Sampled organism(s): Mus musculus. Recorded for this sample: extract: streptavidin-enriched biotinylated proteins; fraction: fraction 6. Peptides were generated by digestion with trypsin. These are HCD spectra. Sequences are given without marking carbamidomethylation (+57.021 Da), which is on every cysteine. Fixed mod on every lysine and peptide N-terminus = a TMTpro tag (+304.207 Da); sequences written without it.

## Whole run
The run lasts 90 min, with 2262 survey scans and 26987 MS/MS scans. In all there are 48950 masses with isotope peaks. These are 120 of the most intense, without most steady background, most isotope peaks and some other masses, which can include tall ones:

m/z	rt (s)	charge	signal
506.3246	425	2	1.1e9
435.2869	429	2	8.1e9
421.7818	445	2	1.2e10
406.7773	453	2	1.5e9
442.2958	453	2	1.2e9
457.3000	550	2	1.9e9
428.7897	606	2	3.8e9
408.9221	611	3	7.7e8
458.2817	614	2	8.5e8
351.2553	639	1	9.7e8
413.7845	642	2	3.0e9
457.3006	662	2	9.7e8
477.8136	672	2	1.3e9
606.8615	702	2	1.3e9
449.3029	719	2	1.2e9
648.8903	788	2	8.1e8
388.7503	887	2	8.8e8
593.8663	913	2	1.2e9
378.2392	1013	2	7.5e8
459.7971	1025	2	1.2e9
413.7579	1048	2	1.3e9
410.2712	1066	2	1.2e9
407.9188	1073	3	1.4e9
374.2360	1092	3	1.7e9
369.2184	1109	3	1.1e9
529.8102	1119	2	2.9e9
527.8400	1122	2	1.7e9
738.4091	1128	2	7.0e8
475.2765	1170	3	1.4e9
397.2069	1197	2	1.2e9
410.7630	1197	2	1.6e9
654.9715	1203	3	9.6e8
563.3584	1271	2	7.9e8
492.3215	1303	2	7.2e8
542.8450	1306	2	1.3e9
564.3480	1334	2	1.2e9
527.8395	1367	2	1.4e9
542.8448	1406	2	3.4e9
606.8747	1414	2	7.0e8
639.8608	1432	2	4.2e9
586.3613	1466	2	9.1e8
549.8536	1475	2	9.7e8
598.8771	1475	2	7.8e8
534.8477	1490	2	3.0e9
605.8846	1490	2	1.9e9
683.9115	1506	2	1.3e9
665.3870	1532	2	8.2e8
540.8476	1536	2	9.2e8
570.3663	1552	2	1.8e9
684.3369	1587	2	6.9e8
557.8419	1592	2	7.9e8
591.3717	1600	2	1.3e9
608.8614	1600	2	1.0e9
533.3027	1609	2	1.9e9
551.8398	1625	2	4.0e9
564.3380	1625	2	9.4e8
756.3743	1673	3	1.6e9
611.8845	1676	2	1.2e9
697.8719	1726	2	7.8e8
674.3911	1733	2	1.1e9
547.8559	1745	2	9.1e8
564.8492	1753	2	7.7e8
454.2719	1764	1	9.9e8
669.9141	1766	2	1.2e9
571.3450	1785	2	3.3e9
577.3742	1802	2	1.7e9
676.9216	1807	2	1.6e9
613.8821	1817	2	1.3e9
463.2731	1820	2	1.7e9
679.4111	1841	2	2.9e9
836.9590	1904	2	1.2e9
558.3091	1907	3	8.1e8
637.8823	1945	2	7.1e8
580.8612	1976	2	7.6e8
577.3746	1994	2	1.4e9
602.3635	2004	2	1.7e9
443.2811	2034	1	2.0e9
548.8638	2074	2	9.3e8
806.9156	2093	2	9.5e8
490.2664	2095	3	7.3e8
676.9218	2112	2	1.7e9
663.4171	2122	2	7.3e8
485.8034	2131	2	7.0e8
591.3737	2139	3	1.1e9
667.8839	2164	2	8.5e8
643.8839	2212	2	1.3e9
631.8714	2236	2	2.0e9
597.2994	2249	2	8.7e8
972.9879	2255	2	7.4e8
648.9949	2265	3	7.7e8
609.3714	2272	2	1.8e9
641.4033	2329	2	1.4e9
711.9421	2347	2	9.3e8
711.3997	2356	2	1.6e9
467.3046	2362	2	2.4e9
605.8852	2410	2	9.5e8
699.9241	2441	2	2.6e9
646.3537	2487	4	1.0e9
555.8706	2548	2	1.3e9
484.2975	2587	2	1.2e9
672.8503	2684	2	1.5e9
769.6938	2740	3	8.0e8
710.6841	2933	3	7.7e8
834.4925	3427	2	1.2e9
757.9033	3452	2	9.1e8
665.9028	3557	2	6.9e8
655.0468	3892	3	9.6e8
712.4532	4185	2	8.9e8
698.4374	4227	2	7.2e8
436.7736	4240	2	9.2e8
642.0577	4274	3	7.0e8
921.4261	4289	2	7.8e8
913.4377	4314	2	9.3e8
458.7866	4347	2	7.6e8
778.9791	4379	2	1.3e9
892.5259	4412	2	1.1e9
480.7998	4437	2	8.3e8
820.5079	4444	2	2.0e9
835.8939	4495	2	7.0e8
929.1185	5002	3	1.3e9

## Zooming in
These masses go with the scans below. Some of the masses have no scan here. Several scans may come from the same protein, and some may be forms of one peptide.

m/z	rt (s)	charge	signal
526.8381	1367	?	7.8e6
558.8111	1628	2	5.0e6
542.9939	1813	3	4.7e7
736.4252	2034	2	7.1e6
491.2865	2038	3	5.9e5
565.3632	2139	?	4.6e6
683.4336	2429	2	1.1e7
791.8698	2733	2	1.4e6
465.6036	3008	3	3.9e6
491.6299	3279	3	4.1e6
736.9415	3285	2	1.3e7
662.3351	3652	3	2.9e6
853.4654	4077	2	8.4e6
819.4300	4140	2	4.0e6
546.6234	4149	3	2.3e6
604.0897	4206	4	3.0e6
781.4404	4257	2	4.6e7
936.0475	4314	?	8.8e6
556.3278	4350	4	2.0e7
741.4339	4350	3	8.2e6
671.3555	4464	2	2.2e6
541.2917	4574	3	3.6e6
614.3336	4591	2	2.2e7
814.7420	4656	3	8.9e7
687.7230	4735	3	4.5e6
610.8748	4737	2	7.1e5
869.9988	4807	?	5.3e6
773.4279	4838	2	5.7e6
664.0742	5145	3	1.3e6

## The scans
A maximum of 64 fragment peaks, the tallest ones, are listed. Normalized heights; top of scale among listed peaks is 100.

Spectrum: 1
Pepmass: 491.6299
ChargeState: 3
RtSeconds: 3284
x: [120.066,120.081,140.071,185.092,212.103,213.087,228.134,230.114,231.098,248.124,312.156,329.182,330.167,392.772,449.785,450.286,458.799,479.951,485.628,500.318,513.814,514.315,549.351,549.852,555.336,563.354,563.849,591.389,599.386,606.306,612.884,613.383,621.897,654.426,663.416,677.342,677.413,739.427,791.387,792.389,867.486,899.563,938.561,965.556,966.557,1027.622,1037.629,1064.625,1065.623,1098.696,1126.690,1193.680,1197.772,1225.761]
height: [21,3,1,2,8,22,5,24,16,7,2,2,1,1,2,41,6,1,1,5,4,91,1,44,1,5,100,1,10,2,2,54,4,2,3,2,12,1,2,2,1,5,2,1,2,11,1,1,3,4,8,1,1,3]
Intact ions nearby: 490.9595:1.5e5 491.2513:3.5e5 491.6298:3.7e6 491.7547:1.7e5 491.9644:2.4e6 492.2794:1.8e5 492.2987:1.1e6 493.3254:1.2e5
Candidate sequences:
1. RPLIDQVVQT, high
Source protein: Clathrin heavy chain 1 (Cltc, Q68FD5)
Peaks accounted for: 563.849 -> b7(2+), 514.315 -> b6(2+), 613.383 -> b8(2+), 450.286 -> b5(2+), 230.114 -> y2-18, 120.066 -> y1, 231.098 -> y2-17, 677.413 -> b9(2+), 1027.622 -> b6, 1126.690 -> b7, 248.124 -> y2, 899.563 -> b5, 228.134 -> int QV, 1098.696 -> a7, 1225.761 -> b8, 329.182 -> y3-18, 654.426 -> b3-17, 555.336 -> b7-17(2+), 1197.772 -> a8, 392.772 -> b4(2+), 485.628 -> prec-18(3+), 330.167 -> y3-17

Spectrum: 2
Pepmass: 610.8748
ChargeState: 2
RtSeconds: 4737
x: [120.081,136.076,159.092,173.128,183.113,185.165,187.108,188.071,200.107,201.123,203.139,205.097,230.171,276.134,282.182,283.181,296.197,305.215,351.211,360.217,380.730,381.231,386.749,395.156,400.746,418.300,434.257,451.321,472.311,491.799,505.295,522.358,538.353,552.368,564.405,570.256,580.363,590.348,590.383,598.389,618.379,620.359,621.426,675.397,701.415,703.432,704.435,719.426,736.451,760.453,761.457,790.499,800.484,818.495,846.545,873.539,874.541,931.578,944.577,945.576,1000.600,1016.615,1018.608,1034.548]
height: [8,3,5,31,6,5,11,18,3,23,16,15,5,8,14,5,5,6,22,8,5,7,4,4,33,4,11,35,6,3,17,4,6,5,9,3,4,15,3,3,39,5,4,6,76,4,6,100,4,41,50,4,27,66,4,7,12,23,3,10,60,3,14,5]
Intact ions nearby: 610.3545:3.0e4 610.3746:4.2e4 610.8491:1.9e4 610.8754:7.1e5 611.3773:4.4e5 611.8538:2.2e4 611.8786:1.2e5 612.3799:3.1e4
Candidate sequences:
1. EALTVLSLA, high
Source protein: Serine/threonine-protein phosphatase 2A 65 kDa regulatory subunit A alpha isoform (Ppp2r1a, Q76MZ3)
Peaks accounted for: 719.426 -> b4, 701.415 -> b4-18, 818.495 -> b5, 1000.600 -> b7-18, 618.379 -> b3, 173.128 -> int TV-28, 800.484 -> b5-18, 931.578 -> b6, 201.123 -> int TV, 505.295 -> b2, 203.139 -> y2, 1018.608 -> b7, 434.257 -> b1, 305.215 -> cleaved tag, 183.113 -> int TV-18, 790.499 -> a5, 590.383 -> a3

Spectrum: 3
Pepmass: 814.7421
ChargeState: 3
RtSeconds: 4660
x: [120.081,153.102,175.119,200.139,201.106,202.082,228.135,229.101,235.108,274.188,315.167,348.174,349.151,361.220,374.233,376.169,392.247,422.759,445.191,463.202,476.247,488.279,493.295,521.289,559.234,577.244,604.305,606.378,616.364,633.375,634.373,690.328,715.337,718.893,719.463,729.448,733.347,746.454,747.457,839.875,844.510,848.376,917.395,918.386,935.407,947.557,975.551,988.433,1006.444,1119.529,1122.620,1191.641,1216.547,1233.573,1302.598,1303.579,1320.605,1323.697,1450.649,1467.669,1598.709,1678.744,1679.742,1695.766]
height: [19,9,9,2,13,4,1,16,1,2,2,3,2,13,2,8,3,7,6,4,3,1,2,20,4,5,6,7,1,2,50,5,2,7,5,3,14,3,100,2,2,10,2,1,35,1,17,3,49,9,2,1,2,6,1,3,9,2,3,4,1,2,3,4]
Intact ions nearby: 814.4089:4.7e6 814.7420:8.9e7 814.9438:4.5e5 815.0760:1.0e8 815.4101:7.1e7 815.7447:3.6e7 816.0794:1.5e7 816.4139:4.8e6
Candidate sequences:
1. SEIIPMFSNLASDEQDSVR, high
Source protein: Serine/threonine-protein phosphatase 2A 65 kDa regulatory subunit A alpha isoform (Ppp2r1a, Q76MZ3)
Peaks accounted for: 747.457 -> b4, 634.373 -> b3, 1006.444 -> y9, 935.407 -> y8, 521.289 -> b2, 120.081 -> immonium F, 975.551 -> b6, 229.101 -> int PM, 733.347 -> y6, 201.106 -> int PM-28, 361.220 -> y3, 848.376 -> y7, 1119.529 -> y10, 175.119 -> y1, 1320.605 -> y12, 376.169 -> int PMF, 606.378 -> a3, 604.305 -> y5, 1233.573 -> y11, 719.463 -> a4, 690.328 -> int PMFSNL, 577.244 -> int PMFSN, 1467.669 -> y13, 202.082 -> int SN, 1695.766 -> y15, 463.202 -> int PMFS, 1303.579 -> y12-17, 476.247 -> y4, 988.433 -> y9-18, 729.448 -> b4-18, 1450.649 -> y13-17, 392.247 -> b1, 1679.742 -> y15-17+i, 1122.620 -> b7, 315.167 -> int SNL, 1678.744 -> y15-17, 715.337 -> y6-18, 844.510 -> b5, 274.188 -> y2, 349.151 -> int FSN, 200.139 -> int NL-28, 1323.697 -> b9, 1216.547 -> y11-17, 839.875 -> y15-17(2+), 917.395 -> y8-18, 493.295 -> a2, 235.108 -> int FS, 1191.641 -> b8-18, 1302.598 -> y12-18, 616.364 -> b3-18, 228.135 -> int NL, 918.386 -> y8-17, 947.557 -> a6, 1598.709 -> y14

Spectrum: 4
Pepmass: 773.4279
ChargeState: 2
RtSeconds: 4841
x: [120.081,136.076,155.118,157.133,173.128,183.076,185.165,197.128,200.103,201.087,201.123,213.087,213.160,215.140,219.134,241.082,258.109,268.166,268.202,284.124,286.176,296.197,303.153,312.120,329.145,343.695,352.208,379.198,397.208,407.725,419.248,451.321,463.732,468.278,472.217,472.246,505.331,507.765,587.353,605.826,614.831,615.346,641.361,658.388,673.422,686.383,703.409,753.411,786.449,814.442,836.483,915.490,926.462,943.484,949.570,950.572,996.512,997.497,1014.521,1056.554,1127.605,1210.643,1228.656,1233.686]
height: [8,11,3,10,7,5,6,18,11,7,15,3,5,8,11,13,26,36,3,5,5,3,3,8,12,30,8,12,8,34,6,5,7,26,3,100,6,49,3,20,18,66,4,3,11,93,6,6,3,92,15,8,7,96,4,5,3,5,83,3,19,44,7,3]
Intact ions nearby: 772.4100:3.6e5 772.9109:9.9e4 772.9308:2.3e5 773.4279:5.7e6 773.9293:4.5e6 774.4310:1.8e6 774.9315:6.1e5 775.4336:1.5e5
Candidate sequences:
1. YFAQEALTVLS, high
Source protein: Serine/threonine-protein phosphatase 2A 65 kDa regulatory subunit A alpha isoform (Ppp2r1a, Q76MZ3)
Peaks accounted for: 943.484 -> b5, 686.383 -> b3, 814.442 -> b4, 1014.521 -> b6, 615.346 -> b2, 1210.643 -> b8-18, 268.166 -> int ALT-18, 468.278 -> b1, 258.109 -> int QE, 1127.605 -> b7, 197.128 -> int LT-18, 201.123 -> y2-18, 329.145 -> int AQE, 219.134 -> y2, 200.103 -> int AQ, 136.076 -> immonium Y, 120.081 -> immonium F, 215.140 -> int LT, 915.490 -> a5, 1228.656 -> b8, 926.462 -> b5-17, 201.087 -> int EA, 419.248 -> y4, 185.165 -> int VL-28, 213.160 -> int VL, 286.176 -> int ALT, 997.497 -> b6-17, 183.076 -> int EA-18, 658.388 -> a3, 996.512 -> b6-18, 587.353 -> a2, 786.449 -> a4

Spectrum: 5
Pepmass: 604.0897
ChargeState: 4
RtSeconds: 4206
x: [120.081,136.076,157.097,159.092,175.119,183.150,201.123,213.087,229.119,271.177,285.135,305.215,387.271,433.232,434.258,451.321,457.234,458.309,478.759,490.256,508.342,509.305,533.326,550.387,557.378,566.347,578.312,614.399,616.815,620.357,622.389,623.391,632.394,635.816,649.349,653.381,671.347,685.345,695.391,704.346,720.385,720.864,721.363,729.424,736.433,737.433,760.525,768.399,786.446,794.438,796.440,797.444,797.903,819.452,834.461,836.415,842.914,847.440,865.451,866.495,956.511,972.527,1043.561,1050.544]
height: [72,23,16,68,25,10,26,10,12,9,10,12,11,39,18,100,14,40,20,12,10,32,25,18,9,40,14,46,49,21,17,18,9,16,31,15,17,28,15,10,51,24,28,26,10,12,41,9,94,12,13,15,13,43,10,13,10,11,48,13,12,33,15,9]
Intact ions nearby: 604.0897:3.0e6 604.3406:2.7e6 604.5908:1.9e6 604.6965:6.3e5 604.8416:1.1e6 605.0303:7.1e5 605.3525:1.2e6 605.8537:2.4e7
Candidate sequences:
1. EHSPSDLEAHFVPLVK, fairly high
Source protein: Serine/threonine-protein phosphatase 2A 65 kDa regulatory subunit A alpha isoform (Ppp2r1a, Q76MZ3)
Peaks accounted for: 451.321 -> y1, 120.081 -> immonium F, 760.525 -> y4, 434.258 -> b1, 550.387 -> y2, 635.816 -> b9(2+), 305.215 -> cleaved tag, 704.346 -> b10(2+)

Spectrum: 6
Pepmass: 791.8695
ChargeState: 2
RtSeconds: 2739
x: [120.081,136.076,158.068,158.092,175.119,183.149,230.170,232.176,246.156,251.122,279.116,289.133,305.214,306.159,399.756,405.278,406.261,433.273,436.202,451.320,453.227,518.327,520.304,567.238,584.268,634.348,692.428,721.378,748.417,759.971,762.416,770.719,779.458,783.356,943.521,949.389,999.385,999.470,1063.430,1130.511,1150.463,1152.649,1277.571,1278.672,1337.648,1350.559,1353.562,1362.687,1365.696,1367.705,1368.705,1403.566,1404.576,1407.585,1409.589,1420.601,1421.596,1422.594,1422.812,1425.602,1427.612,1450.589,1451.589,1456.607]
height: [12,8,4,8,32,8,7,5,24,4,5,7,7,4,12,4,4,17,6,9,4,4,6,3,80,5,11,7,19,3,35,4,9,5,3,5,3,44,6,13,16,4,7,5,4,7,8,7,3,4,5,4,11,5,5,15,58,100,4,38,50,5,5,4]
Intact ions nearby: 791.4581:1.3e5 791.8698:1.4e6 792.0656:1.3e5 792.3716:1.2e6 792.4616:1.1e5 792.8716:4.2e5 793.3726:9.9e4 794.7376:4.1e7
Candidate sequences:
1. QSNSYDMFMR, high
Source protein: Aspartate--tRNA ligase, cytoplasmic (Dars1, Q922B2)
Peaks accounted for: 584.268 -> y4, 999.470 -> b6, 175.119 -> y1, 433.273 -> b1, 1150.463 -> y9, 1130.511 -> b7, 120.081 -> immonium F, 136.076 -> immonium Y, 158.092 -> y1-17, 289.133 -> y2-17, 305.214 -> cleaved tag, 1277.571 -> b8, 721.378 -> b4, 1063.430 -> y8, 436.202 -> y3-17, 520.304 -> b2, 634.348 -> b3, 783.356 -> prec-17(2+), 949.389 -> y7, 453.227 -> y3, 306.159 -> y2, 405.278 -> a1, 567.238 -> y4-17

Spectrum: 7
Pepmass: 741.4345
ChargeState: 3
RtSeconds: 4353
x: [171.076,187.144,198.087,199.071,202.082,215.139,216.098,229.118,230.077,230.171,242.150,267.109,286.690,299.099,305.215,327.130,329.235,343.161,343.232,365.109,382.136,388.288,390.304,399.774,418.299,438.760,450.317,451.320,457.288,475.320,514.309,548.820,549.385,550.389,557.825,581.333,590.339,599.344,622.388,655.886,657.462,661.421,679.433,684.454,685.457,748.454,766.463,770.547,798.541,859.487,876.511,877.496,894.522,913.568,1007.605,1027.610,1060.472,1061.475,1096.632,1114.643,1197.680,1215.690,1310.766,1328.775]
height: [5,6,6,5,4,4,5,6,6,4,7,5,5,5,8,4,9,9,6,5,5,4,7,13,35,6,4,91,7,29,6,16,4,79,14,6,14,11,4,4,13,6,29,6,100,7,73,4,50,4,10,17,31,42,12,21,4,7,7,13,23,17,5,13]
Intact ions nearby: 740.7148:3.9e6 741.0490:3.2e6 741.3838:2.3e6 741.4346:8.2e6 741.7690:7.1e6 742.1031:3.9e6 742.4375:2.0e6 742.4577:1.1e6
Candidate sequences:
1. IGPILDNSTLQSEVK, high
Source protein: Serine/threonine-protein phosphatase 2A 65 kDa regulatory subunit A alpha isoform (Ppp2r1a, Q76MZ3)
Peaks accounted for: 685.457 -> b4, 451.320 -> y1, 550.389 -> y2, 766.463 -> y4, 798.541 -> b5, 913.568 -> b6, 418.299 -> b1, 894.522 -> y5, 475.320 -> b2, 679.433 -> y3, 1197.680 -> b9-18, 1027.610 -> b7, 1215.690 -> b9, 877.496 -> y5-17, 1328.775 -> b10, 1114.643 -> b8, 657.462 -> a4, 1007.605 -> y6, 876.511 -> y5-18, 343.161 -> int LDN, 305.215 -> cleaved tag, 748.454 -> y4-18, 242.150 -> int LQ, 390.304 -> a1, 1096.632 -> b8-18, 661.421 -> y3-18, 229.118 -> int LD, 438.760 -> y5-18(2+), 230.077 -> int DN, 187.144 -> int TL-28, 198.087 -> int QS-18, 1310.766 -> b10-18, 216.098 -> int QS, 202.082 -> int NS, 770.547 -> a5, 215.139 -> int TL

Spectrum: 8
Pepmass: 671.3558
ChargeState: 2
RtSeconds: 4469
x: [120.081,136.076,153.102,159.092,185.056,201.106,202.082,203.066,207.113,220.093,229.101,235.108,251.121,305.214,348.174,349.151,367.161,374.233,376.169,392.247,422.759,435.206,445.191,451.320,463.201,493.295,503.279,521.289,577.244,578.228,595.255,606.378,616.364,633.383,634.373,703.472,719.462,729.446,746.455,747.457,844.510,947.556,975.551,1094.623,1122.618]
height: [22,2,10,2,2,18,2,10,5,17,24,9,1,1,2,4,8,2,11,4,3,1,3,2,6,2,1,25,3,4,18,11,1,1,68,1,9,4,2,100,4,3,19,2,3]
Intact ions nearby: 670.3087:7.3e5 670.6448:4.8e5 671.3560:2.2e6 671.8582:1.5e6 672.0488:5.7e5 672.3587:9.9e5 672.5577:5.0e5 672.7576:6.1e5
Against scan 3, the neutral mass is about 1100.51 Da lighter. Shared peaks include scan 3's b1, b2, b3, b4, b5, b6 and b7. Shifted by that mass: that scan's y12 to 220.093 (y2 here), y13 to 367.161 (y3 here), y15 to 595.255 (y5 here).
Candidate sequences:
1. SEIIPMFSN, high
Source protein: Serine/threonine-protein phosphatase 2A 65 kDa regulatory subunit A alpha isoform (Ppp2r1a, Q76MZ3)
Peaks accounted for: 747.457 -> b4, 634.373 -> b3, 521.289 -> b2, 229.101 -> int PM, 120.081 -> immonium F, 975.551 -> b6, 201.106 -> int PM-28, 595.255 -> y5, 220.093 -> y2, 376.169 -> int PMF, 606.378 -> a3, 203.066 -> y2-17, 235.108 -> int FS, 719.462 -> a4, 367.161 -> y3, 463.201 -> int PMFS, 207.113 -> int FS-28, 729.446 -> b4-18, 349.151 -> y3-18, 578.228 -> y5-17, 392.247 -> b1, 844.510 -> b5, 1122.618 -> b7, 947.556 -> a6, 577.244 -> y5-18, 202.082 -> y2-18, 493.295 -> a2, 1094.623 -> a7, 503.279 -> b2-18, 616.364 -> b3-18, 305.214 -> cleaved tag

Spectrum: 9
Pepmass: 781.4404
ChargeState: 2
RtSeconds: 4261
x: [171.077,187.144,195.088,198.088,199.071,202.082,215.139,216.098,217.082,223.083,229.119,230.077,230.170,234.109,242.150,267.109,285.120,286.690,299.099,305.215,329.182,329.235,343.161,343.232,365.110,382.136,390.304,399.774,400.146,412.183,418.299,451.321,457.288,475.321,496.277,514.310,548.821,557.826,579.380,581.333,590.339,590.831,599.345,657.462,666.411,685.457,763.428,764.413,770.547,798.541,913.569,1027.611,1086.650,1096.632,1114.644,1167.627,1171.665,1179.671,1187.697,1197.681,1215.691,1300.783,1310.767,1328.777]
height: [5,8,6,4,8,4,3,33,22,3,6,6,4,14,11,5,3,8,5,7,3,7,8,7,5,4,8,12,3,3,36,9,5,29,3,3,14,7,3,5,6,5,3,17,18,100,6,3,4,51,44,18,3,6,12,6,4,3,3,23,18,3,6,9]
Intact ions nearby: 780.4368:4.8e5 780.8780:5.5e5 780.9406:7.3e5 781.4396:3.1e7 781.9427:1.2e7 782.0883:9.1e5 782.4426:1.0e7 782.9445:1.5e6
Relative to scan 7, this peptide measures about 660.42 Da lighter. Shared peaks include scan 7's b2, b4, b5, b6, b7, b8, b9 and b10. Moved by the same mass: that scan's y5 to 234.109 (y2 here).
Candidate sequences:
1. IGPILDNSTLQS, high
Source protein: Serine/threonine-protein phosphatase 2A 65 kDa regulatory subunit A alpha isoform (Ppp2r1a, Q76MZ3)
Peaks accounted for: 685.457 -> b4, 798.541 -> b5, 913.569 -> b6, 418.299 -> b1, 216.098 -> y2-18, 475.321 -> b2, 1197.681 -> b9-18, 217.082 -> y2-17, 1027.611 -> b7, 1215.691 -> b9, 657.462 -> a4, 234.109 -> y2, 1114.644 -> b8, 242.150 -> int LQ, 1328.777 -> b10, 187.144 -> int TL-28, 390.304 -> a1, 343.161 -> int LDN, 305.215 -> cleaved tag, 230.077 -> int DN, 1096.632 -> b8-18, 229.119 -> int LD, 1310.767 -> b10-18, 770.547 -> a5, 202.082 -> int NS, 1187.697 -> a9, 329.182 -> y3-18, 215.139 -> int TL, 1300.783 -> a10, 1086.650 -> a8

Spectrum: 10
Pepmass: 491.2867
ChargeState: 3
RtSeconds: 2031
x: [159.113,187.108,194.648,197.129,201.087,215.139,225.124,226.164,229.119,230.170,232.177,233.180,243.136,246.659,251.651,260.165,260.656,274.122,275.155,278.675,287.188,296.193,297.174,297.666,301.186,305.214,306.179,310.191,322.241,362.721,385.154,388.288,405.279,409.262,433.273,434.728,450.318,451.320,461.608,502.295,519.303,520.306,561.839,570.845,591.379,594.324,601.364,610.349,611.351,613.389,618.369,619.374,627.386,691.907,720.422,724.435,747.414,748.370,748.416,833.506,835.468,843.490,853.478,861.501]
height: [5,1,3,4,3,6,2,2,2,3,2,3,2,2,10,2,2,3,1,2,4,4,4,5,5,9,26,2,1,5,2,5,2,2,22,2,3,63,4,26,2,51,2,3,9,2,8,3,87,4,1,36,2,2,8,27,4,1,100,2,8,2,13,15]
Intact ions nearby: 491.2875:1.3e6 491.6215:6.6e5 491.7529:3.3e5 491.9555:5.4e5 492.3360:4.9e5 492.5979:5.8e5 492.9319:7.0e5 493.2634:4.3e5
Candidate sequences:
1. QSVELCK, high
Source protein: Clathrin heavy chain 1 (Cltc, Q68FD5)
Peaks accounted for: 748.416 -> b4, 611.351 -> y2, 451.320 -> y1, 520.306 -> b2, 619.374 -> b3, 724.435 -> y3, 306.179 -> y2(2+), 502.295 -> b2-18, 433.273 -> b1, 861.501 -> b5, 853.478 -> y4, 591.379 -> a3, 305.214 -> cleaved tag, 720.422 -> a4, 835.468 -> y4-18, 601.364 -> b3-18, 215.139 -> int EL-28, 297.666 -> y2-17(2+), 159.113 -> int SV-28, 362.721 -> y3(2+), 274.122 -> int LC, 225.124 -> int EL-18, 594.324 -> y2-17, 229.119 -> int VE, 405.279 -> a1, 833.506 -> a5, 226.164 -> y1(2+), 843.490 -> b5-18, 243.136 -> int EL, 187.108 -> int SV

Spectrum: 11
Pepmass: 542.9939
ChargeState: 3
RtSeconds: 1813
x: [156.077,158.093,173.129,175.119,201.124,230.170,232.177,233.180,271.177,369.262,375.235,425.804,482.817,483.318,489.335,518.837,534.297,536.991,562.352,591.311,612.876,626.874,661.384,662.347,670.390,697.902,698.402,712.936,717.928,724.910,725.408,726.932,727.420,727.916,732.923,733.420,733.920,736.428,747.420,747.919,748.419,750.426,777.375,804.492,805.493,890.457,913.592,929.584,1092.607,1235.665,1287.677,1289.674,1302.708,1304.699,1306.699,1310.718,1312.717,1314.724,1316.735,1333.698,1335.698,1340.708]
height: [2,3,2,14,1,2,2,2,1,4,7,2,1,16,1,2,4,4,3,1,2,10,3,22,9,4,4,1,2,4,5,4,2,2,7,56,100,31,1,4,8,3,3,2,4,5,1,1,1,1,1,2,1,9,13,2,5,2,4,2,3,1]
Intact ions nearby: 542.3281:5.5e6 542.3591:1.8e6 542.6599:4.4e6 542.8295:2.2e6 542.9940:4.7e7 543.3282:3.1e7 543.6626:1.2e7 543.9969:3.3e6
Candidate sequences:
1. KLDASESLR, high
Source protein: Clathrin heavy chain 1 (Cltc, Q68FD5)
Peaks accounted for: 662.347 -> y6, 483.318 -> b3(2+), 175.119 -> y1, 626.874 -> b6(2+), 670.390 -> b7(2+), 375.235 -> y3, 890.457 -> y8, 536.991 -> prec-18(3+), 369.262 -> b1(2+), 726.932 -> b8(2+), 661.384 -> b7-18(2+), 777.375 -> y7, 158.093 -> y1-17, 562.352 -> b5(2+), 717.928 -> b8-18(2+), 518.837 -> b4(2+), 425.804 -> b2(2+), 591.311 -> y5, 271.177 -> y2-17

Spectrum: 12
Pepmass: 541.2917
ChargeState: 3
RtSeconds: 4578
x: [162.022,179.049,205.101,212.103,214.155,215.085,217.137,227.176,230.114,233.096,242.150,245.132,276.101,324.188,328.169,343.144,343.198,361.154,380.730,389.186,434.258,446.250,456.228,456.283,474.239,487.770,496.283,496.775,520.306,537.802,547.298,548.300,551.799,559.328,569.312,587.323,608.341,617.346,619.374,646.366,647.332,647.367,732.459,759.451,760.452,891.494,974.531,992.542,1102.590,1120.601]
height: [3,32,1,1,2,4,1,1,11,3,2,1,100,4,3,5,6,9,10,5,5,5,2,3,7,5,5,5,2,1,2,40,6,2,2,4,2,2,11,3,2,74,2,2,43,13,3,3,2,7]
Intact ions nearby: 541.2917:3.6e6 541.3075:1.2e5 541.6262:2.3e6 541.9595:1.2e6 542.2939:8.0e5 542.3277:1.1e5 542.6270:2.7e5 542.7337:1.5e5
Candidate sequences:
1. ENVIMTQILPC, high
Source protein: Serine/threonine-protein phosphatase 2A 65 kDa regulatory subunit A alpha isoform (Ppp2r1a, Q76MZ3)
Peaks accounted for: 276.101 -> y2, 647.367 -> b3, 760.452 -> b4, 548.300 -> b2, 179.049 -> y1, 891.494 -> b5, 230.114 -> int TQ, 619.374 -> a3, 361.154 -> int MTQ, 474.239 -> int IMTQ, 1120.601 -> b7, 343.198 -> int TQI, 434.258 -> b1, 343.144 -> int MTQ-18, 389.186 -> y3, 215.085 -> int MT-18, 992.542 -> b6, 233.096 -> int MT, 974.531 -> b6-18, 456.283 -> int TQIL, 1102.590 -> b7-18, 214.155 -> int QI-28, 520.306 -> a2, 242.150 -> int QI, 732.459 -> a4, 205.101 -> int MT-28, 245.132 -> int IM, 212.103 -> int TQ-18, 217.137 -> int IM-28, 227.176 -> int IL

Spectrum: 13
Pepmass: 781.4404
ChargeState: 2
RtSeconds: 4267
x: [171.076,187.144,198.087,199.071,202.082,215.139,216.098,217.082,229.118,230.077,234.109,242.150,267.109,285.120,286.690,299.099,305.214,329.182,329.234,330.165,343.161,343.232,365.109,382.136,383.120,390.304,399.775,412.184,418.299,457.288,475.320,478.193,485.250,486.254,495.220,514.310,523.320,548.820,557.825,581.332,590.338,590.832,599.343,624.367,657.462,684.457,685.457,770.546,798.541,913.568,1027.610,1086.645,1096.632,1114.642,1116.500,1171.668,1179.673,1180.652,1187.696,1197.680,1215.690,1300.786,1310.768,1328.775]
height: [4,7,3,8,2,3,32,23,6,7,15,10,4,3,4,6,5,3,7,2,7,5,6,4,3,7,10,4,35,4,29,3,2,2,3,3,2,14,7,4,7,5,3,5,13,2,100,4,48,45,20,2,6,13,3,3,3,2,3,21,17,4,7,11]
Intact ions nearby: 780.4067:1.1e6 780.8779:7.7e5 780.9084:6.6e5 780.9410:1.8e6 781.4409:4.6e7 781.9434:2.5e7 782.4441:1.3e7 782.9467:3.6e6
The same precursor as scan 9 and at about the same time. Shared peaks include that scan's b4, b5, b6, b7, b8, b9, b10 and y2.
Candidate sequences:
1. IGPILDNSTLQS, high
Source protein: Serine/threonine-protein phosphatase 2A 65 kDa regulatory subunit A alpha isoform (Ppp2r1a, Q76MZ3)
Peaks accounted for: 685.457 -> b4, 798.541 -> b5, 913.568 -> b6, 418.299 -> b1, 216.098 -> y2-18, 475.320 -> b2, 217.082 -> y2-17, 1197.680 -> b9-18, 1027.610 -> b7, 1215.690 -> b9, 234.109 -> y2, 1114.642 -> b8, 657.462 -> a4, 1328.775 -> b10, 242.150 -> int LQ, 187.144 -> int TL-28, 343.161 -> int LDN, 1310.768 -> b10-18, 390.304 -> a1, 230.077 -> int DN, 229.118 -> int LD, 1096.632 -> b8-18, 305.214 -> cleaved tag, 770.546 -> a5, 1300.786 -> a10, 215.139 -> int TL, 1187.696 -> a9, 329.182 -> y3-18, 202.082 -> int NS, 1086.645 -> a8, 330.165 -> y3-17

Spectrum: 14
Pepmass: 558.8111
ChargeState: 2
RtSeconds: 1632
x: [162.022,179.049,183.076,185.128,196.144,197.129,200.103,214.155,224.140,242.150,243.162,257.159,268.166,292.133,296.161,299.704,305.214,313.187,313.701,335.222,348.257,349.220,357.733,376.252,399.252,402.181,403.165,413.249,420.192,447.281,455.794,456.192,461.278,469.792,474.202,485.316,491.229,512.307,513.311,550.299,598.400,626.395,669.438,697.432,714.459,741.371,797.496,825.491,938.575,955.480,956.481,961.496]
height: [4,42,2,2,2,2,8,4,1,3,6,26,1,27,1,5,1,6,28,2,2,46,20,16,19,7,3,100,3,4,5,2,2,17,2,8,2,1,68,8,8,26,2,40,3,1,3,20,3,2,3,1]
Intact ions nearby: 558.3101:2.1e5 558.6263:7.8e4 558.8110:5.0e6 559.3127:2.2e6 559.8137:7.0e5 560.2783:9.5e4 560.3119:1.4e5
Candidate sequences:
1. AHIAQLC, high
Source protein: Clathrin heavy chain 1 (Cltc, Q68FD5)
Peaks accounted for: 413.249 -> b5(2+), 513.311 -> b2, 349.220 -> b4(2+), 179.049 -> y1, 697.432 -> b4, 292.133 -> y2, 626.395 -> b3, 825.491 -> b5, 469.792 -> b6(2+), 376.252 -> b1, 598.400 -> a3, 200.103 -> int AQ, 485.316 -> a2, 550.299 -> prec-17(2+), 402.181 -> y3-18, 313.187 -> int IAQ, 214.155 -> int QL-28, 938.575 -> b6, 242.150 -> int QL, 403.165 -> y3-17, 797.496 -> a5, 420.192 -> y3, 461.278 -> b6-17(2+), 491.229 -> y4, 474.202 -> y4-17, 348.257 -> a1, 669.438 -> a4, 185.128 -> int IA, 305.214 -> cleaved tag, 741.371 -> y6

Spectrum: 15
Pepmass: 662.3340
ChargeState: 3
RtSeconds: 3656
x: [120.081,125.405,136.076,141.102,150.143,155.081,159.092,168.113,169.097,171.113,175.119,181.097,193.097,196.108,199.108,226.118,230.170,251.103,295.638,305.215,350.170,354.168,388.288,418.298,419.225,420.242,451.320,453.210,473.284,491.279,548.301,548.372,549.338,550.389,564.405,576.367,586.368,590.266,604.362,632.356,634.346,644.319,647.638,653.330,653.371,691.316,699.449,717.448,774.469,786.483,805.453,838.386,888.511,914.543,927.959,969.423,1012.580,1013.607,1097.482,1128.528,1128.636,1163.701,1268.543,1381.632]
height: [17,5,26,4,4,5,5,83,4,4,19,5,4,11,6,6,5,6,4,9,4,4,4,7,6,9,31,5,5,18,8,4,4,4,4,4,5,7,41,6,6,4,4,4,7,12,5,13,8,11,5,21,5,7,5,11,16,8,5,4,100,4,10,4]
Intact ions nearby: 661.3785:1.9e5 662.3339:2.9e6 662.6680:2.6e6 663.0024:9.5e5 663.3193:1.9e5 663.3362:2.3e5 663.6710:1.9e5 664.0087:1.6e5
Candidate sequences:
1. DAILGNQMFTHYDR, high
Source protein: Clathrin heavy chain 1 (Cltc, Q68FD5)
Peaks accounted for: 604.362 -> b3, 136.076 -> immonium Y, 838.386 -> y6, 175.119 -> y1, 491.279 -> b2, 120.081 -> immonium F, 717.448 -> b4, 691.316 -> y5, 969.423 -> y7, 1268.543 -> y10, 420.242 -> b1, 305.215 -> cleaved tag, 774.469 -> b5, 590.266 -> y4, 888.511 -> b6, 1097.482 -> y8, 453.210 -> y3, 576.367 -> a3, 295.638 -> y4(2+), 1381.632 -> y11

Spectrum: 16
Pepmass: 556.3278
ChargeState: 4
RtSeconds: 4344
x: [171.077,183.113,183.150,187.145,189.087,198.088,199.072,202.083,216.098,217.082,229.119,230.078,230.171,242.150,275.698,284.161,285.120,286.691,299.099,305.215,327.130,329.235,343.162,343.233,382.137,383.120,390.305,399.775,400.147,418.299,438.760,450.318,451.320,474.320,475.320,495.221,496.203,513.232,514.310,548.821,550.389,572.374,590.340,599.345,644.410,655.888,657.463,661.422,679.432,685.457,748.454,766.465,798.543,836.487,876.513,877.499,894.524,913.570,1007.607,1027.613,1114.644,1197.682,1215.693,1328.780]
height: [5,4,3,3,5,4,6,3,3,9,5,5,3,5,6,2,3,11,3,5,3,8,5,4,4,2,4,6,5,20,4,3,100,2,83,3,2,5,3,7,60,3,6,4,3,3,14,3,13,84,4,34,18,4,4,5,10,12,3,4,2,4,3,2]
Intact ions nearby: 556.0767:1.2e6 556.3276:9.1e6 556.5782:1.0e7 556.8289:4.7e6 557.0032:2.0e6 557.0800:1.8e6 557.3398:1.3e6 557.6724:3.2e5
Same neutral mass as scan 7, at another charge and at about the same time. Recurring here: scan 7's b9, b10, y1, y2, y3, y4, y5 and y6.
Candidate sequences:
1. IGPILDNSTLQSEVK, high
Source protein: Serine/threonine-protein phosphatase 2A 65 kDa regulatory subunit A alpha isoform (Ppp2r1a, Q76MZ3)
Peaks accounted for: 451.320 -> y1, 685.457 -> b4, 475.320 -> b2, 550.389 -> y2, 766.465 -> y4, 418.299 -> b1, 798.543 -> b5, 657.463 -> a4, 679.432 -> y3, 913.570 -> b6, 894.524 -> y5, 217.082 -> int SE, 199.072 -> int SE-18, 275.698 -> y2(2+), 877.499 -> y5-17, 242.150 -> int LQ, 230.078 -> int DN, 305.215 -> cleaved tag, 189.087 -> int ST, 229.119 -> int LD, 343.162 -> int LDN, 171.077 -> int ST-18, 1197.682 -> b9-18, 198.088 -> int QS-18, 1027.613 -> b7, 876.513 -> y5-18, 390.305 -> a1, 438.760 -> y5-18(2+), 748.454 -> y4-18, 202.083 -> int NS, 1007.607 -> y6, 661.422 -> y3-18, 1215.693 -> b9, 216.098 -> int QS, 572.374 -> b3, 1114.644 -> b8, 1328.780 -> b10

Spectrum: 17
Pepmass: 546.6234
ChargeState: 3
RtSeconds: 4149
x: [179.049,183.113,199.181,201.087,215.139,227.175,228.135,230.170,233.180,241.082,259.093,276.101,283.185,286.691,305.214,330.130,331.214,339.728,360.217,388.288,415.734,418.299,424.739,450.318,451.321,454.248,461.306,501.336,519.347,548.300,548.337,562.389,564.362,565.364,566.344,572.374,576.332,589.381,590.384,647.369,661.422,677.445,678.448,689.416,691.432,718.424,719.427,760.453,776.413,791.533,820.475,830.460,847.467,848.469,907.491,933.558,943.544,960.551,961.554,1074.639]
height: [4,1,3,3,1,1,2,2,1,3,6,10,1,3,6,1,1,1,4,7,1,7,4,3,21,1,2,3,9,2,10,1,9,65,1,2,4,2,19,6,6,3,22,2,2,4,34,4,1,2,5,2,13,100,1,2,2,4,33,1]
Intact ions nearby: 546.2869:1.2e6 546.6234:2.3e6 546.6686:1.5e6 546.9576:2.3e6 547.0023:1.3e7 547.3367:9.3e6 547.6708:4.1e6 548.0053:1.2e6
Compared with scan 12, the neutral mass is about 16.00 Da heavier. The peaks in common include that scan's b2, b3, b4, y1 and y2. Moved by the same mass: scan 12's b5 to 907.491.
Candidate sequences:
1. ENVIM(ox)TQILPC, medium
Source protein: Serine/threonine-protein phosphatase 2A 65 kDa regulatory subunit A alpha isoform (Ppp2r1a, Q76MZ3), if the peptide is right
Peaks accounted for: 276.101 -> y2, 647.369 -> b3, 305.214 -> cleaved tag, 760.453 -> b4, 179.049 -> y1, 548.300 -> b2, 907.491 -> b5

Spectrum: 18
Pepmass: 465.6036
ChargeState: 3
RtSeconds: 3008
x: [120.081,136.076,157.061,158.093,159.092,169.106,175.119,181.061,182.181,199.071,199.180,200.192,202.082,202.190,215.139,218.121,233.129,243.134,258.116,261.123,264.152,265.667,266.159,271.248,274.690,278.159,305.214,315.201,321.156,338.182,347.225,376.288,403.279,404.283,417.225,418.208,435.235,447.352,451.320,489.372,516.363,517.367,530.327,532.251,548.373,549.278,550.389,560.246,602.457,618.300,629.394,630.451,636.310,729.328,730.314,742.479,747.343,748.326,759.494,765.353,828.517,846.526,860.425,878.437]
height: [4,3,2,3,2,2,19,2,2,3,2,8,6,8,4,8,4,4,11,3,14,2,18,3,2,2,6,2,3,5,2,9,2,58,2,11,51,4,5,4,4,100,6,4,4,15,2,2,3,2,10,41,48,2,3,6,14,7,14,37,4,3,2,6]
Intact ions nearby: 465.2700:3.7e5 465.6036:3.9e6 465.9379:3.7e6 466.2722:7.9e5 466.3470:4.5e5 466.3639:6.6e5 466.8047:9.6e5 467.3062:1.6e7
Candidate sequences:
1. VLLESNPYR, high
Source protein: Clathrin heavy chain 1 (Cltc, Q68FD5)
Peaks accounted for: 517.367 -> b2, 404.283 -> b1, 435.235 -> y3, 636.310 -> y5, 630.451 -> b3, 765.353 -> y6, 175.119 -> y1, 549.278 -> y4, 747.343 -> y6-18, 759.494 -> b4, 418.208 -> y3-17, 376.288 -> a1, 218.121 -> y3(2+), 748.326 -> y6-17, 878.437 -> y7, 305.214 -> cleaved tag, 202.082 -> int SN, 338.182 -> y2, 243.134 -> int LE, 828.517 -> b5-18, 532.251 -> y4-17, 233.129 -> int PY-28, 489.372 -> a2, 215.139 -> int LE-28, 846.526 -> b5, 602.457 -> a3, 136.076 -> immonium Y, 158.093 -> y1-17, 261.123 -> int PY, 321.156 -> y2-17, 417.225 -> y3-18, 618.300 -> y5-18, 860.425 -> y7-18

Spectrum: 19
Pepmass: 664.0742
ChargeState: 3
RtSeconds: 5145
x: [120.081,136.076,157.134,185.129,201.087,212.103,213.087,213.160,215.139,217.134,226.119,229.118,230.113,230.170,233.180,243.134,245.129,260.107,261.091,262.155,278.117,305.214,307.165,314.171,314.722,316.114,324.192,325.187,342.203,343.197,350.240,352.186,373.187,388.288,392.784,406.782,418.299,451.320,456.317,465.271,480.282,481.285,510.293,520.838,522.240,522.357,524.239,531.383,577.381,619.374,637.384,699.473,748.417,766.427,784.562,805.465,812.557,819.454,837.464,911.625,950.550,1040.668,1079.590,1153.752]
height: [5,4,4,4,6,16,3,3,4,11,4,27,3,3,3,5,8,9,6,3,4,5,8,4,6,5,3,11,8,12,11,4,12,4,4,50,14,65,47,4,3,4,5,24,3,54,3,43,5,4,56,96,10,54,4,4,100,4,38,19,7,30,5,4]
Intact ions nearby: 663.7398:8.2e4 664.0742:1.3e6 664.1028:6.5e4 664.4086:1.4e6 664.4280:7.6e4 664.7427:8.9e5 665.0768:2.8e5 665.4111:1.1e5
Candidate sequences:
1. LLPAIVELAEDAK, high
Source protein: Serine/threonine-protein phosphatase 2A 65 kDa regulatory subunit A alpha isoform (Ppp2r1a, Q76MZ3) (or a close relative)
Peaks accounted for: 812.557 -> b5, 699.473 -> b4, 451.320 -> y1, 637.384 -> y3, 766.427 -> y4, 522.357 -> y2, 531.383 -> b2, 837.464 -> y5, 1040.668 -> b7, 229.118 -> int VE, 911.625 -> b6, 418.299 -> b1, 748.417 -> y4-18, 342.203 -> int IVE, 950.550 -> y6, 201.087 -> int AE, 1079.590 -> y7, 305.214 -> cleaved tag, 510.293 -> int PAIVE, 243.134 -> int EL, 316.114 -> int AED, 619.374 -> y3-18, 819.454 -> y5-18, 185.129 -> int AI, 784.562 -> a5, 215.139 -> int EL-28, 157.134 -> int AI-28, 314.171 -> int ELA, 1153.752 -> b8, 213.160 -> int IV, 324.192 -> int IVE-18

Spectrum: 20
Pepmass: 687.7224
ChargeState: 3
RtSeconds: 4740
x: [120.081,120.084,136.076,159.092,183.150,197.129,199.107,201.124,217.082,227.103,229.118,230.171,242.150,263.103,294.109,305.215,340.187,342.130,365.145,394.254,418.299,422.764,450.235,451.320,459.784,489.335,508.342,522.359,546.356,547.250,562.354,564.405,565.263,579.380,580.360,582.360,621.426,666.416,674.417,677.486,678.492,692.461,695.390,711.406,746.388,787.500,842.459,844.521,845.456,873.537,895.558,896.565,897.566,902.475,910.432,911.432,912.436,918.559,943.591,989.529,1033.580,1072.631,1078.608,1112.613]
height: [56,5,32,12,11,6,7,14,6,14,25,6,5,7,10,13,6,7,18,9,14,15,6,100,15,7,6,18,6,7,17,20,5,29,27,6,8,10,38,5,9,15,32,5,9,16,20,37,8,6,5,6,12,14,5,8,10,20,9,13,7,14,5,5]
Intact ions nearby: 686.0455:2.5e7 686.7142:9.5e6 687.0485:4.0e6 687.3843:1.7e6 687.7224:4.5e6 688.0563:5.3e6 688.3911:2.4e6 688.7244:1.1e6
Candidate sequences:
1. LAGQLGVEFFDEK, high
Source protein: Serine/threonine-protein phosphatase 2A 65 kDa regulatory subunit A alpha isoform (Ppp2r1a, Q76MZ3) (or a close relative)
Peaks accounted for: 451.320 -> y1, 120.081 -> immonium F, 674.417 -> b4, 844.521 -> b6, 695.390 -> y3, 580.360 -> y2, 229.118 -> int VE, 842.459 -> y4, 562.354 -> y2-18, 787.500 -> b5, 418.299 -> b1, 1072.631 -> b8, 201.124 -> int VE-28, 305.215 -> cleaved tag, 989.529 -> y5, 943.591 -> b7, 489.335 -> b2, 263.103 -> int FD, 546.356 -> b3, 242.150 -> int QL

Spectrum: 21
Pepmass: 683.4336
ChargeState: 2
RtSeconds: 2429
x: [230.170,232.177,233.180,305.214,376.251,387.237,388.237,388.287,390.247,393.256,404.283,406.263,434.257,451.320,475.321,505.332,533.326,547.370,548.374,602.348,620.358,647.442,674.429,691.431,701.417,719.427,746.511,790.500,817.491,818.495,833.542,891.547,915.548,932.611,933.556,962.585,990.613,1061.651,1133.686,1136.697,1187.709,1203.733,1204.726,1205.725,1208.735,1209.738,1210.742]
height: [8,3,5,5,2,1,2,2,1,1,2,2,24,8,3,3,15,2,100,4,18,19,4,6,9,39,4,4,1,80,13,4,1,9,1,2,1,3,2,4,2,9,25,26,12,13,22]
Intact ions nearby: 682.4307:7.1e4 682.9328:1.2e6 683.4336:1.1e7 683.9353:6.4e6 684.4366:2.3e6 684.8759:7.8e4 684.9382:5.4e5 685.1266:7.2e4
Candidate sequences:
1. EVSVVPK, high
Source protein: Zinc finger FYVE domain-containing protein 1 (Zfyve1, Q810J8)
Peaks accounted for: 548.374 -> y2, 818.495 -> b5, 719.427 -> b4, 434.257 -> b1, 647.442 -> y3, 620.358 -> b3, 533.326 -> b2, 833.542 -> y5, 932.611 -> y6, 701.417 -> b4-18, 451.320 -> y1, 691.431 -> a4, 305.214 -> cleaved tag, 674.429 -> prec-18(2+), 746.511 -> y4, 602.348 -> b3-18, 790.500 -> a5, 505.332 -> a2, 406.263 -> a1, 915.548 -> b6

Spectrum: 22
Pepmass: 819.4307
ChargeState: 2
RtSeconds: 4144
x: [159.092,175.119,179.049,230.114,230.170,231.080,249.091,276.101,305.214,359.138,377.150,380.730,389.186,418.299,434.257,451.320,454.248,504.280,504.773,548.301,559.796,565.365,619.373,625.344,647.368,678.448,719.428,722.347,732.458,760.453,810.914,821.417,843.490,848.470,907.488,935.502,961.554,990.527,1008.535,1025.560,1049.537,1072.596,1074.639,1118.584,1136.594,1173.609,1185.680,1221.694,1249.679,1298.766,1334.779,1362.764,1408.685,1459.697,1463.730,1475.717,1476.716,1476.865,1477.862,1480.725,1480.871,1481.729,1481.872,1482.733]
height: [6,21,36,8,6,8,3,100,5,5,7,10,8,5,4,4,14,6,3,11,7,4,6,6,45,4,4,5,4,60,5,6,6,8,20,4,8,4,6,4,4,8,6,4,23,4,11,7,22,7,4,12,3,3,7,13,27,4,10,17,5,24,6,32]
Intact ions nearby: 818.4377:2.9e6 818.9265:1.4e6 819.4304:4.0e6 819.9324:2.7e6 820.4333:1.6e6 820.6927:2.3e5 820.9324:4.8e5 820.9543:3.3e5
Against scan 12, this peptide measures about 15.99 Da heavier. Shared peaks include scan 12's b1, b2, b3, b4, y1, y2 and y3. Moved by the same mass: scan 12's b5 to 907.488, b6 to 1008.535, b7 to 1136.594.
Candidate sequences:
1. ENVIM(ox)TQILPC, high
Source protein: Serine/threonine-protein phosphatase 2A 65 kDa regulatory subunit A alpha isoform (Ppp2r1a, Q76MZ3)
Peaks accounted for: 276.101 -> y2, 760.453 -> b4, 647.368 -> b3, 179.049 -> y1, 1136.594 -> b7, 1249.679 -> b8, 907.488 -> b5, 1362.764 -> b9, 548.301 -> b2, 1185.680 -> b8-64, 231.080 -> int M(ox)T-18, 389.186 -> y3, 1072.596 -> b7-64, 230.114 -> int TQ, 1298.766 -> b9-64, 377.150 -> int M(ox)TQ, 843.490 -> b5-64, 1008.535 -> b6, 619.373 -> a3, 305.214 -> cleaved tag, 810.914 -> prec-17(2+), 359.138 -> int M(ox)TQ-18, 732.458 -> a4, 1118.584 -> b7-18, 434.257 -> b1, 990.527 -> b6-18, 249.091 -> int M(ox)T

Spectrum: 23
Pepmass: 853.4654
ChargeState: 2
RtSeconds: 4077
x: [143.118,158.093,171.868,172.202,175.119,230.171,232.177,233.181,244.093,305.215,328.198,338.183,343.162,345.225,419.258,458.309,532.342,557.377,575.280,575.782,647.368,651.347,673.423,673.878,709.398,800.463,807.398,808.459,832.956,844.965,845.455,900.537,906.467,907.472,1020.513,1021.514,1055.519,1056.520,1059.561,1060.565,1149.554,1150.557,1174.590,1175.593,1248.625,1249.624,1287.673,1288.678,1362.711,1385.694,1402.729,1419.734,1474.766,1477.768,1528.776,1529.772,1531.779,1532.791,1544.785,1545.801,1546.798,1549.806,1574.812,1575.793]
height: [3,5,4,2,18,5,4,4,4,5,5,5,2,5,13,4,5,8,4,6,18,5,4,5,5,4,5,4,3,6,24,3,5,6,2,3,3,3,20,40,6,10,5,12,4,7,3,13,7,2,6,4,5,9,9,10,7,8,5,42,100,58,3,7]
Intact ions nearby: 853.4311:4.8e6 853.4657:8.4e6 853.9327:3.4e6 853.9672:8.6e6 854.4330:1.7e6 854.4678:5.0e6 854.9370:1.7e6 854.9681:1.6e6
Candidate sequences:
1. NLDCVNEVIGIR, high
Source protein: Serine/threonine-protein phosphatase 2A 65 kDa regulatory subunit A alpha isoform (Ppp2r1a, Q76MZ3) (or a close relative)
Peaks accounted for: 1059.561 -> y9, 175.119 -> y1, 647.368 -> b3, 419.258 -> b1, 557.377 -> y5, 1149.554 -> b7, 907.472 -> b5+i, 807.398 -> b4, 532.342 -> b2, 345.225 -> y3, 906.467 -> b5, 1174.590 -> y10, 158.093 -> y1-17, 328.198 -> y3-17, 305.215 -> cleaved tag, 1248.625 -> b8, 458.309 -> y4, 800.463 -> y7, 1287.673 -> y11, 343.162 -> int VNE, 1020.513 -> b6

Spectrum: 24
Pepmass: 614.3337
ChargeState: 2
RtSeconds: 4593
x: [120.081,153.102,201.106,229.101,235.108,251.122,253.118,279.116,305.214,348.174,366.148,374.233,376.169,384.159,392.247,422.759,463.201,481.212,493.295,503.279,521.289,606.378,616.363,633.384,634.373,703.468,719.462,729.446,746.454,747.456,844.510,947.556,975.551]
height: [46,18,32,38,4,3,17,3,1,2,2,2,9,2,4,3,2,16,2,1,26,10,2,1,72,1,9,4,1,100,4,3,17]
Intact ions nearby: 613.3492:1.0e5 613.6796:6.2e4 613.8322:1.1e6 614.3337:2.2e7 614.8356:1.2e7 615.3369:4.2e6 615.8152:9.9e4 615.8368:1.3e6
Compared with scan 8, this peptide measures about 114.04 Da lighter. The peaks in common include that scan's b1, b2, b3, b4, b5 and b6. Shifted by that mass: scan 8's y3 to 253.118 (y2 here), y5 to 481.212 (y4 here).
Candidate sequences:
1. SEIIPMFS, high
Source protein: Serine/threonine-protein phosphatase 2A 65 kDa regulatory subunit A alpha isoform (Ppp2r1a, Q76MZ3)
Peaks accounted for: 747.456 -> b4, 634.373 -> b3, 120.081 -> immonium F, 229.101 -> int PM, 201.106 -> int PM-28, 521.289 -> b2, 975.551 -> b6, 253.118 -> y2, 481.212 -> y4, 606.378 -> a3, 376.169 -> int PMF, 719.462 -> a4, 729.446 -> b4-18, 844.510 -> b5, 392.247 -> b1, 235.108 -> y2-18, 279.116 -> int MF, 251.122 -> int MF-28, 947.556 -> a6, 463.201 -> y4-18, 493.295 -> a2, 616.363 -> b3-18, 384.159 -> y3, 366.148 -> y3-18, 305.214 -> cleaved tag, 503.279 -> b2-18

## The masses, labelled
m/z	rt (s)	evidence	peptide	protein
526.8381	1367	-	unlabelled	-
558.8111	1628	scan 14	AHIAQLC	Cltc
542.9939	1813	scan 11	KLDASESLR	Cltc
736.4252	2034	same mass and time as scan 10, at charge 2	QSVELCK	Cltc
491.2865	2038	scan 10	QSVELCK	Cltc
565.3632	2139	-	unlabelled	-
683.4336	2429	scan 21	EVSVVPK	Zfyve1
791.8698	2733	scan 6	QSNSYDMFMR	Dars1
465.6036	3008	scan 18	VLLESNPYR	Cltc
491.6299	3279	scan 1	RPLIDQVVQT	Cltc
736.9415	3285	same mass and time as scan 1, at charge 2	RPLIDQVVQT	Cltc
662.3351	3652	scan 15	DAILGNQMFTHYDR	Cltc
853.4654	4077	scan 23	NLDCVNEVIGIR	Ppp2r1a (or a close relative)
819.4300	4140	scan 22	ENVIM(ox)TQILPC	Ppp2r1a
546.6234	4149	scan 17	ENVIM(ox)TQILPC (uncertain)	Ppp2r1a, if the peptide is right
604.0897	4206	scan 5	EHSPSDLEAHFVPLVK	Ppp2r1a
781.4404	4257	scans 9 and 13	IGPILDNSTLQS	Ppp2r1a
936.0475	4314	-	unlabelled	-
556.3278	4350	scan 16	IGPILDNSTLQSEVK	Ppp2r1a
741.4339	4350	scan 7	IGPILDNSTLQSEVK	Ppp2r1a
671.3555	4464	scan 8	SEIIPMFSN	Ppp2r1a
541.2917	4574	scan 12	ENVIMTQILPC	Ppp2r1a
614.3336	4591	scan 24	SEIIPMFS	Ppp2r1a
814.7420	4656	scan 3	SEIIPMFSNLASDEQDSVR	Ppp2r1a
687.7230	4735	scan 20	LAGQLGVEFFDEK	Ppp2r1a (or a close relative)
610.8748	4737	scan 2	EALTVLSLA	Ppp2r1a
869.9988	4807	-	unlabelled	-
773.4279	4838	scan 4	YFAQEALTVLS	Ppp2r1a
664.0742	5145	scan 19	LLPAIVELAEDAK	Ppp2r1a (or a close relative)

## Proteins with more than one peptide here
- Scans 1, 10, 11, 14, 15 and 18: 6 peptides of Clathrin heavy chain 1 (Cltc, Q68FD5). These scans cover residues 597-617, 959-977, 1523-1529 and 1612-1620 of its 1675 residues.
- Scans 2, 3, 4, 5, 7, 8, 9, 12, 13, 16, 19, 20, 22, 23 and 24: 12 peptides of Serine/threonine-protein phosphatase 2A 65 kDa regulatory subunit A alpha isoform (Ppp2r1a, Q76MZ3). These scans cover residues 118-133, 203-221, 319-329, 387-398, 404-416, 430-442, 547-561 and 577-589 of its 589 residues. 3 of the peptides could also come from a close relative. Scan 17 may belong here too.